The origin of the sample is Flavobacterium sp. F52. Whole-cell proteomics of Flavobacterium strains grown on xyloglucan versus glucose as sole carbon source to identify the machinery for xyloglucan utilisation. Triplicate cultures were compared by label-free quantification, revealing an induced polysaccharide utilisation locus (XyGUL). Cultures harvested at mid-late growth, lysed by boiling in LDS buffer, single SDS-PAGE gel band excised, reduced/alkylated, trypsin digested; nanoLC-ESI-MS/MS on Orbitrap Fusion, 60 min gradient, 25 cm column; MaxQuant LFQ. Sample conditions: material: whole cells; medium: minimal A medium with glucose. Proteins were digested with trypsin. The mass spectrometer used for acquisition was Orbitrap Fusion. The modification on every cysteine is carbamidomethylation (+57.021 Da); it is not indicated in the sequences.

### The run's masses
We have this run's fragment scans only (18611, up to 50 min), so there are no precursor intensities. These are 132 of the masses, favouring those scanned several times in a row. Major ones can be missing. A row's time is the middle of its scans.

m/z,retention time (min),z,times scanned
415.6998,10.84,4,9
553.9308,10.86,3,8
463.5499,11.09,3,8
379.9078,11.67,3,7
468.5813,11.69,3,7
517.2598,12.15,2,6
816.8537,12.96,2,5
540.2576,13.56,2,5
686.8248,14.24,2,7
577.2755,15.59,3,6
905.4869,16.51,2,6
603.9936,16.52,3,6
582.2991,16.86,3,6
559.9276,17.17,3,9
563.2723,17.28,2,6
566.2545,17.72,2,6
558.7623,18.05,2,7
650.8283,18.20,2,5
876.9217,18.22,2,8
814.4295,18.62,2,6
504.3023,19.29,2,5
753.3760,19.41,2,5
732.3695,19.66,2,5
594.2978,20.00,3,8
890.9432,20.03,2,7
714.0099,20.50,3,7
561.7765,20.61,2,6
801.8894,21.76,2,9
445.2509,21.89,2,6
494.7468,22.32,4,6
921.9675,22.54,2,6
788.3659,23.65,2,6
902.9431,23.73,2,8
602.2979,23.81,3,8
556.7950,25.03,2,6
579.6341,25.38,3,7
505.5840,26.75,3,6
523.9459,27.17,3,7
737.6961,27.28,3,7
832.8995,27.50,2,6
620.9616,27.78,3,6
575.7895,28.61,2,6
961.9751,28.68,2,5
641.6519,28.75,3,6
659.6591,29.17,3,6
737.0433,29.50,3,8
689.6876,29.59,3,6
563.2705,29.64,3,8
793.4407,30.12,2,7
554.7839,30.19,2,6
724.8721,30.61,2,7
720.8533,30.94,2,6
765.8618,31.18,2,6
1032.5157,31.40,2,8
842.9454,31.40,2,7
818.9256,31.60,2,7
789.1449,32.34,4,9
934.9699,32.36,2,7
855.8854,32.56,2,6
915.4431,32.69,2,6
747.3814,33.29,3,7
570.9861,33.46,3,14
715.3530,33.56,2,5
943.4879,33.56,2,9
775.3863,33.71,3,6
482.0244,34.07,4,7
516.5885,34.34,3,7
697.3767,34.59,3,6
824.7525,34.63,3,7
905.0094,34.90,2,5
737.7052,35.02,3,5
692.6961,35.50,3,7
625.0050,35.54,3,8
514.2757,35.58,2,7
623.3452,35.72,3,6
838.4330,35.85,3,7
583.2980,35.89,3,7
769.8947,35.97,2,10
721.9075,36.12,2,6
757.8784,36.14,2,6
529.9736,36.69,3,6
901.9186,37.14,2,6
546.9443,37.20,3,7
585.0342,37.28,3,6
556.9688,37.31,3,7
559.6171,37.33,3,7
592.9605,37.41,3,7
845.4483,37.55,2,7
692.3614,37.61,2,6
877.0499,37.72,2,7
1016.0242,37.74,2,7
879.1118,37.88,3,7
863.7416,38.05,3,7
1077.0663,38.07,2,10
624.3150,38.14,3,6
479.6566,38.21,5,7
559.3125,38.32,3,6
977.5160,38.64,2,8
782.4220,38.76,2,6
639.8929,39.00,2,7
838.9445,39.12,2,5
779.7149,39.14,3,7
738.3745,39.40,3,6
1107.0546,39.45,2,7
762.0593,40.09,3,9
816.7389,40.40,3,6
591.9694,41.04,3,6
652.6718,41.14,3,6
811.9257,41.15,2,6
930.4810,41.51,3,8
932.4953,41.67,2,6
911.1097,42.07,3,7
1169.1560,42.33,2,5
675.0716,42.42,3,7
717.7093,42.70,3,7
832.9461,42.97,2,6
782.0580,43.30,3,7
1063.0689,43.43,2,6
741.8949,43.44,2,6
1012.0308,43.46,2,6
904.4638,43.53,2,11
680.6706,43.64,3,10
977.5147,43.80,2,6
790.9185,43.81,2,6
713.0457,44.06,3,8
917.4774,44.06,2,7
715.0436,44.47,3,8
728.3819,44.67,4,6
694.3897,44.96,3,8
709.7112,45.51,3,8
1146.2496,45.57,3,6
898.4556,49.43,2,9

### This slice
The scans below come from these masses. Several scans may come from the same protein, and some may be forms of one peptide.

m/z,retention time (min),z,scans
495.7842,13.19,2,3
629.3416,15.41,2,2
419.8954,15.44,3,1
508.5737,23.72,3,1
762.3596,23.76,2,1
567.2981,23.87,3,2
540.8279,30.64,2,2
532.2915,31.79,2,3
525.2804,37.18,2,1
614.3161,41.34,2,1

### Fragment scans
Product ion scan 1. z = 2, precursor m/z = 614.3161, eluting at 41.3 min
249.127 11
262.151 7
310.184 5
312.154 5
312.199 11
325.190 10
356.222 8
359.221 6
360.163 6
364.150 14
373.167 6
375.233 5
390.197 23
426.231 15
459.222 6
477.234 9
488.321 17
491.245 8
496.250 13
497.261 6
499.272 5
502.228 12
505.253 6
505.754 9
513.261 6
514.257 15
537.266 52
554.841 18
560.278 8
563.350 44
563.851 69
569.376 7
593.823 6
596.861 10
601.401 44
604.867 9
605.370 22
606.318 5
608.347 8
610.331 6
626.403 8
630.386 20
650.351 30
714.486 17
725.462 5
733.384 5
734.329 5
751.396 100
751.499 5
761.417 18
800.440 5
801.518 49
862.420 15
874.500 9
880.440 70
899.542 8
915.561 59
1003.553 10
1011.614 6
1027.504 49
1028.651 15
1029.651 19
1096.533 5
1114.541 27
Suggested sequence: LSFETLFQDK
Reliability: confident
Peak assignments:
y3 +QDK 390.197
y4 +F 537.266
y5 +L 650.351
y6 +T 751.396
y7 +E 880.440
y8 +F 1027.504
y8(2+) 514.257
y9 +S 1114.541
b4 477.234
y3-NH3 373.167
y6-H2O 733.384
y7-H2O 862.420
y8-H2O(2+) 505.253
y9-H2O 1096.533
b4-H2O 459.222
internal SFE 364.150
Likely interfering peptide: TPLNSILLLSR (2+), giving y2 262.151, y3 375.233, b4 426.231, y4 488.321, y5 601.401, y6 714.486, y7 801.518, y8 915.561, y9 1028.651

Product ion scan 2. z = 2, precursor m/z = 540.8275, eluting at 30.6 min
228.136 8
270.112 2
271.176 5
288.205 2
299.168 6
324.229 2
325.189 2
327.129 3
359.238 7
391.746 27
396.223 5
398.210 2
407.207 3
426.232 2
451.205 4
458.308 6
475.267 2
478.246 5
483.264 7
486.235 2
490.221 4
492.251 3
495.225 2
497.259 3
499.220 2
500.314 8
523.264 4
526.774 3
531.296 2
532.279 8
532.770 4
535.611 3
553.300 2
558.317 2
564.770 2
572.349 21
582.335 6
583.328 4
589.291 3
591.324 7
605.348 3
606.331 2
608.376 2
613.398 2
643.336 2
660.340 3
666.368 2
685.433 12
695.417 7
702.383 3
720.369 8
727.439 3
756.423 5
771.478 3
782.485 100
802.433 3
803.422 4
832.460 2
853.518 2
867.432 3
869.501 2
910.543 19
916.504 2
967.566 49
Suggested sequence: IGGAPLNVALR
Reliability: confident
Source protein: Sugar kinase, ribokinase (NU08_2723, A0A444VXS4, Flavobacterium anhuiense)
Peak assignments:
y2 +LR 288.205
y3 +A 359.238
y4 +V 458.308
y5 +N 572.349
y6 +L 685.433
y7 +P 782.485
y7(2+) 391.746
y8 +A 853.518
y9 +G 910.543
y10 +G 967.566
b3 +IGG 228.136
b4 +A 299.168
b5 +P 396.223
y2-NH3 271.176
b7-NH3 606.331
internal PLNVAL 608.376

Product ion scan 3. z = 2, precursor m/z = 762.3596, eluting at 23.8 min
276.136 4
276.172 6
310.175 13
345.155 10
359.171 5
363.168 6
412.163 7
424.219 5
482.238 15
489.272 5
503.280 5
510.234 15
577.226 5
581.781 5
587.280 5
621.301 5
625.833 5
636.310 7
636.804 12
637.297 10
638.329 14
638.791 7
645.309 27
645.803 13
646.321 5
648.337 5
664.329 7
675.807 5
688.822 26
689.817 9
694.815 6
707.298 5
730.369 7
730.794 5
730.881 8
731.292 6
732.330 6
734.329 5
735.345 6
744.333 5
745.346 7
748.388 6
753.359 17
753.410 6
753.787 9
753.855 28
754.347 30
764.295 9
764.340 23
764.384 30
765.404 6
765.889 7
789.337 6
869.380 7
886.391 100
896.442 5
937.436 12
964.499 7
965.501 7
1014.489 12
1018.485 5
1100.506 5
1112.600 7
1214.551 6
Suggested sequence: FSQFKPSDYNYK
Reliability: confident
Source protein: NADH:flavin oxidoreductase (NU08_1961, A0A444VZX7, Flavobacterium anhuiense)
Peak assignments:
y2 +YK 310.175
y3 +N 424.219
y4 +Y 587.280
y6 +SD 789.337
y7 +P 886.391
y8 +K 1014.489
y10(2+) +QF 645.309
y11(2+) +S 688.822
b3 +FSQ 363.168
b4 +F 510.234
b5 +K 638.329
b8 +PSD 937.436
b9 +Y 1100.506
b10 +N 1214.551
y10-H2O(2+) 636.310
y10-NH3(2+) 636.804
b3-H2O 345.155
b5-NH3 621.301
a4 482.238
precursor-H2O(2+) 753.359
precursor-NH3(2+) 753.855
internal QF 276.136
internal FK 276.172
internal PSDYN 577.226

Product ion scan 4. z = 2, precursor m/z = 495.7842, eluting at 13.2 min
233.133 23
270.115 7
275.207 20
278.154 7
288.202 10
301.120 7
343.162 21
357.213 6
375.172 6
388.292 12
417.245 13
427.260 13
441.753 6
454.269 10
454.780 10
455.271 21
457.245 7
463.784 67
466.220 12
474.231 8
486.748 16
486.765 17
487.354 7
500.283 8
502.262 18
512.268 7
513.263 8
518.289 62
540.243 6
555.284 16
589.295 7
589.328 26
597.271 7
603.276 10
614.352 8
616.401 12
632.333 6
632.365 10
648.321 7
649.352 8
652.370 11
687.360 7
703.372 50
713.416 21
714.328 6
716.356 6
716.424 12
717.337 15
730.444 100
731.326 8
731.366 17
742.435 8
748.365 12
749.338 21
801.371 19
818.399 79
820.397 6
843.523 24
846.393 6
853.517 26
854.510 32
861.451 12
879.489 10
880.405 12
Suggested sequence: M(ox)INEVIKK
Reliability: confident
Source protein: DUF4199 domain-containing protein (BB050_02394, A0AAC9D050, Flavobacterium anhuiense)
Peak assignments:
y2 +KK 275.207
y3 +I 388.292
y4 +V 487.354
y5 +E 616.401
y6 +N 730.444
y7 +I 843.523
b3 +M(ox)IN 375.172
b5 +EV 603.276
b6 +I 716.356
y6-NH3 713.416
y6-NH3(2+) 357.213
a2 233.133
precursor-CH4SO(2+) 463.784
internal NEV 343.162
Likely interfering peptide: ATDNATELR (2+), giving y2 288.202, y3 417.245, y4 518.289, y5 589.328, y6 703.372, y7 818.399

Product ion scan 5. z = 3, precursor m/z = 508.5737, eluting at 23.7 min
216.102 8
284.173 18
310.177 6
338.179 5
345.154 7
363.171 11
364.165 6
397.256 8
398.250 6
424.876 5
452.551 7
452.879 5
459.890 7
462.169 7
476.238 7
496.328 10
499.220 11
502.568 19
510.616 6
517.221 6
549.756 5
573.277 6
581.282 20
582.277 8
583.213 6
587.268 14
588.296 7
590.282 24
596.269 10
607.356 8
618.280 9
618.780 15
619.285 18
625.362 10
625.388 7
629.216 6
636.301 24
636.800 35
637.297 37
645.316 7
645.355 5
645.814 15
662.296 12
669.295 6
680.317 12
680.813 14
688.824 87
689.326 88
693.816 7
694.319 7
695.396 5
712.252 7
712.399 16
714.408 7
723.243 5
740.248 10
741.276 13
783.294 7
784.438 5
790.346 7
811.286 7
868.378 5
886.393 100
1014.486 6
Same neutral mass as scan 3, in a different charge state and at about the same time. The peaks in common include scan 3's b3, y2, y7, y8, y10(2+) and y11(2+).
Suggested sequence: FSQFKPSDYNYK
Reliability: confident
Source protein: NADH:flavin oxidoreductase (NU08_1961, A0A444VZX7, Flavobacterium anhuiense)
Peak assignments:
y2 +YK 310.177
y7 886.393
y8 +K 1014.486
y9(2+) +F 581.282
y10(2+) +Q 645.316
y11(2+) +S 688.824
b3 +FSQ 363.171
y7-H2O 868.378
y10-H2O(2+) 636.301
y10-NH3(2+) 636.800
b3-H2O 345.154
b11-H2O(2+) 680.317
precursor-H2O(3+) 502.568
y10-NH3(2+) 13C 637.297
b11-H2O(2+) 13C 680.813
y11(2+) 13C 689.326

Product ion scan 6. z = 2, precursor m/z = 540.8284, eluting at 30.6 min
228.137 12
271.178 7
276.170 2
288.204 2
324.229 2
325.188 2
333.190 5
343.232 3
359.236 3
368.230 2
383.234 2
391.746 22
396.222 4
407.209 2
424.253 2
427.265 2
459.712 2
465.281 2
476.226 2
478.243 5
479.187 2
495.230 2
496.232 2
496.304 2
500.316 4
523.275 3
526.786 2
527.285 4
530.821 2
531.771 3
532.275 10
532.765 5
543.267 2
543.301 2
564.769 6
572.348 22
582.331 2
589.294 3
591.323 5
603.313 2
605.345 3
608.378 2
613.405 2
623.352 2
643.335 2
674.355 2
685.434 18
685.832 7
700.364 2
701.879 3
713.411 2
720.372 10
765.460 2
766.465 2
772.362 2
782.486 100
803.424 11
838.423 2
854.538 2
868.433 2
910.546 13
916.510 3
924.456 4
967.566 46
Same precursor as scan 2 and at about the same time. Shared peaks include that scan's y2, y3, y5, y6, y7, y7(2+), y9 and y10.
Suggested sequence: IGGAPLNVALR
Reliability: confident
Source protein: Sugar kinase, ribokinase (NU08_2723, A0A444VXS4, Flavobacterium anhuiense)
Peak assignments:
y2 +LR 288.204
y3 +A 359.236
y5 +NV 572.348
y6 +L 685.434
y7 +P 782.486
y7(2+) 391.746
y8(2+) +A 427.265
y9 +G 910.546
y10 +G 967.566
b3 +IGG 228.137
b5 +AP 396.222
b7 +LN 623.352
y2-NH3 271.178
y7-NH3 765.460
y7-NH3(2+) 383.234
b7-H2O 605.345
a5 368.230
internal PLN 325.188
internal PLNV 424.253
internal PLNVAL 608.378

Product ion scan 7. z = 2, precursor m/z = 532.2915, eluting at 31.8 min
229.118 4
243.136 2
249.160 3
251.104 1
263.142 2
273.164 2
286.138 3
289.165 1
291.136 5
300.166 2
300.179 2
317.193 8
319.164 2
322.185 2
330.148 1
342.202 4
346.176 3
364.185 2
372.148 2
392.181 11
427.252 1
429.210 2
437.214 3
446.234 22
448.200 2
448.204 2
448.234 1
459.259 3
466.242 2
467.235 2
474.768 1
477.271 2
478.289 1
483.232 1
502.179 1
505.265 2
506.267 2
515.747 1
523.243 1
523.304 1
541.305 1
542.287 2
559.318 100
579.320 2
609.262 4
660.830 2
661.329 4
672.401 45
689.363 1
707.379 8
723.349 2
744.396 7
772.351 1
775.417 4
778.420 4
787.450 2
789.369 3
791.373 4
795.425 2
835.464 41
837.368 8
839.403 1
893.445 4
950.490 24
Suggested sequence: IDYILEAAR
Reliability: confident
Peak assignments:
y3 +AAR 317.193
y4 +E 446.234
y5 +L 559.318
y6 +I 672.401
y7 +Y 835.464
y8 +D 950.490
b2 +ID 229.118
b3 +Y 392.181
b4 +I 505.265
y3-NH3 300.166
y4-NH3 429.210
y5-H2O 541.305
y5-NH3 542.287
y8-NH3(2+) 467.235
a3 364.185
a4 477.271
internal LE 243.136
internal ILEA 427.252

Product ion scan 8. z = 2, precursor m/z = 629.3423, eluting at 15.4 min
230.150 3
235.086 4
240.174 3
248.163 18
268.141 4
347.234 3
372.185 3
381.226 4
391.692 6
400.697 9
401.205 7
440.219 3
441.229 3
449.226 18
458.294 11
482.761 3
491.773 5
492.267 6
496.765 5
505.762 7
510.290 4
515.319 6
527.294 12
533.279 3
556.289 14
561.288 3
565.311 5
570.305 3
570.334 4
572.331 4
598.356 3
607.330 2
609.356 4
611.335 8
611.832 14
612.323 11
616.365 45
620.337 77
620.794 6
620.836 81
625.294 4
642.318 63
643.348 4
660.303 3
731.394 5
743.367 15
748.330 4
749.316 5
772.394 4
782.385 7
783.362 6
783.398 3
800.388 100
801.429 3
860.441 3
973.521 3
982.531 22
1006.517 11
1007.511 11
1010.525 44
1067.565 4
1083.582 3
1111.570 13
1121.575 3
Suggested sequence: QRIEDTGPLTK
Reliability: confident
Peak assignments:
y2 +TK 248.163
y4 +PL 458.294
y5 +G 515.319
y6 +T 616.365
y7 +D 731.394
y8 +E 860.441
y9 +I 973.521
y10(2+) +R 565.311
b4 527.294
b5 +D 642.318
b6 +T 743.367
b6(2+) 372.185
b7 +G 800.388
b7(2+) 400.697
b8(2+) +P 449.226
b9 +L 1010.525
b9(2+) 505.762
b10 +T 1111.570
b10(2+) 556.289
y2-H2O 230.150
y6-H2O 598.356
b2-NH3 268.141
b3-NH3 381.226
b5-NH3 625.294
b7-H2O 782.385
b7-NH3 783.362
b7-H2O(2+) 391.692
b8-H2O(2+) 440.219
b9-H2O(2+) 496.765
a7 772.394
a9 982.531
a10 1083.582
precursor-H2O(2+) 620.337
precursor-NH3(2+) 620.836

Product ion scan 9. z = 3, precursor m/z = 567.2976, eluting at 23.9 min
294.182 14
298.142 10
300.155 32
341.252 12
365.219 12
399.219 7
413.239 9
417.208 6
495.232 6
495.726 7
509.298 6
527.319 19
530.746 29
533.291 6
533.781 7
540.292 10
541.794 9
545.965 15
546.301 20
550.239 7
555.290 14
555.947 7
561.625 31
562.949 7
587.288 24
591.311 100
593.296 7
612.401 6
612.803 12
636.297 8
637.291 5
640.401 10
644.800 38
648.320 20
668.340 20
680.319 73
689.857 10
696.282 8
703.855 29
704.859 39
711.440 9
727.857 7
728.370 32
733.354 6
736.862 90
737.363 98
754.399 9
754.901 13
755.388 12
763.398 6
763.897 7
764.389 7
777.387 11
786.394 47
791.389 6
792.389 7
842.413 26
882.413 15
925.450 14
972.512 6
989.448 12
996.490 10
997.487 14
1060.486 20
Suggested sequence: KVLADLAM(ox)NHPEAFK
Reliability: confident
Source protein: Large ribosomal subunit protein bL20 (rplT, A0AA94F3Z9, Flavobacterium columnare)
Peak assignments:
y2 +FK 294.182
y3 +A 365.219
y5 +PE 591.311
y6 +H 728.370
y7 +N 842.413
y8 +M(ox) 989.448
y8(2+) 495.232
y9 +A 1060.486
y9(2+) 530.746
y10(2+) +L 587.288
y11(2+) +D 644.800
y12(2+) +A 680.319
y13(2+) +L 736.862
y14(2+) +V 786.394
b3 +KVL 341.252
b5 +AD 527.319
b6 +L 640.401
b7 +A 711.440
b9 +M(ox)N 972.512
b10(2+) +H 555.290
b12(2+) +PE 668.340
b13(2+) +A 703.855
b14(2+) +F 777.387
y8-CH4SO 925.450
y9-CH4SO 996.490
y11-CH4SO(2+) 612.803
y11-NH3(2+) 636.297
y12-CH4SO(2+) 648.320
y13-CH4SO(2+) 704.859
y13-H2O(2+) 727.857
y14-CH4SO(2+) 754.399
precursor-CH4SO(3+) 545.965
precursor-NH3(3+) 561.625
internal LAD 300.155
internal LADL 413.239
precursor-CH4SO(3+) 13C 546.301
y13(2+) 13C 737.363
y14-CH4SO(2+) 13C 754.901

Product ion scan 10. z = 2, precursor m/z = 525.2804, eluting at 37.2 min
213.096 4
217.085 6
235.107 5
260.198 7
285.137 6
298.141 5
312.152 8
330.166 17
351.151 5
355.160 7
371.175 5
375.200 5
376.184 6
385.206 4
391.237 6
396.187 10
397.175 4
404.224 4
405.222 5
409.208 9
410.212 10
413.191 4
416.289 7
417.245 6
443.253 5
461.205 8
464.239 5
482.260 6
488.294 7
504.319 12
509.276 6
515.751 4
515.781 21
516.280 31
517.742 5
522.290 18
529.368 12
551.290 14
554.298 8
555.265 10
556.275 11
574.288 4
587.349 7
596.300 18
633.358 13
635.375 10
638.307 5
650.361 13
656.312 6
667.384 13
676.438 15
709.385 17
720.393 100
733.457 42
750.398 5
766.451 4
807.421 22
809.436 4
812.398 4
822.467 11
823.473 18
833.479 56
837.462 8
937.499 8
Suggested sequence: DTLSEIMIK
Reliability: confident
Source protein: DUF4199 domain-containing protein (BB050_02394, A0AAC9D050, Flavobacterium anhuiense)
Peak assignments:
y2 +IK 260.198
y3 +M 391.237
y4 +I 504.319
y5 +E 633.358
y6 +S 720.393
y7 +L 833.479
y7(2+) 417.245
b2 +DT 217.085
b3 +L 330.166
b3-H2O 312.152
precursor-H2O(2+) 516.280
internal LSEI 443.253
internal SEIM 461.205
Likely interfering peptide: LDLISGFSAK (2+), giving y6 596.300, y7 709.385, y8 822.467, y9 937.499

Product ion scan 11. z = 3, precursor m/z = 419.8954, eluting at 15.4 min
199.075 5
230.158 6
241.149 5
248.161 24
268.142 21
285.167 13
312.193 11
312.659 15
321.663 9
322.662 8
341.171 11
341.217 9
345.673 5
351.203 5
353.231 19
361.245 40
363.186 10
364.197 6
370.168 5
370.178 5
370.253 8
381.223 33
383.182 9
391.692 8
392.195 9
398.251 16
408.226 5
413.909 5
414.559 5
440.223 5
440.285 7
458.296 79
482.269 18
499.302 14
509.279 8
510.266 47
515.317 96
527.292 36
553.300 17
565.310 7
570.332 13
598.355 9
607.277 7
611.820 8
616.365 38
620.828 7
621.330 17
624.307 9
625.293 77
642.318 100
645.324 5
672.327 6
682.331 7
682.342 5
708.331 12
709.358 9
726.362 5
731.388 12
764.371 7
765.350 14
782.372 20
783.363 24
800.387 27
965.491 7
Same neutral mass as scan 8, at another charge and at about the same time. The peaks in common include that scan's b5, b7, y2, y4, y5, y6, y7 and y10(2+).
Suggested sequence: QRIEDTGPLTK
Reliability: confident
Peak assignments:
y2 +TK 248.161
y3 +L 361.245
y4 +P 458.296
y5 +G 515.317
y6 +T 616.365
y7 +D 731.388
y10(2+) +RIE 565.310
b2 +QR 285.167
b3 +I 398.251
b4 +E 527.292
b5 +D 642.318
b5(2+) 321.663
b7 +TG 800.387
y4-H2O 440.285
y6-H2O 598.355
b2-NH3 268.142
b3-NH3 381.223
b4-H2O 509.279
b4-NH3 510.266
b5-H2O 624.307
b5-NH3 625.293
b5-H2O(2+) 312.659
b6-H2O(2+) 363.186
b7-H2O 782.372
b7-NH3 783.363
b7-H2O(2+) 391.692
b8-H2O(2+) 440.223
a3 370.253
a4 499.302
internal PLT 312.193

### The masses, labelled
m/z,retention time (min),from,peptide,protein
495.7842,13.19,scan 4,M(ox)INEVIKK,DUF4199 domain-containing protein (A0AAC9D050)
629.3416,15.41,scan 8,QRIEDTGPLTK,-
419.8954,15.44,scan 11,QRIEDTGPLTK,-
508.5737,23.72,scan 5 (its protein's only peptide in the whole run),FSQFKPSDYNYK,NADH:flavin oxidoreductase (A0A444VZX7) (rests on one peptide)
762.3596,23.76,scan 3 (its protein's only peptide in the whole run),FSQFKPSDYNYK,NADH:flavin oxidoreductase (A0A444VZX7) (rests on one peptide)
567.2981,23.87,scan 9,KVLADLAM(ox)NHPEAFK,rplT
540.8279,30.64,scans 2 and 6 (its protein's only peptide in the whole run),IGGAPLNVALR,"Sugar kinase, ribokinase (A0A444VXS4) (rests on one peptide)"
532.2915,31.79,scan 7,IDYILEAAR,-
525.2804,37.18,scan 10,DTLSEIMIK,DUF4199 domain-containing protein (A0AAC9D050)
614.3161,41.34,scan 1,LSFETLFQDK,-

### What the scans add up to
- Scans 4 and 10: 2 peptides of DUF4199 domain-containing protein (BB050_02394, A0AAC9D050, Flavobacterium anhuiense). These scans cover residues 1-8 and 105-113 of its 176 residues.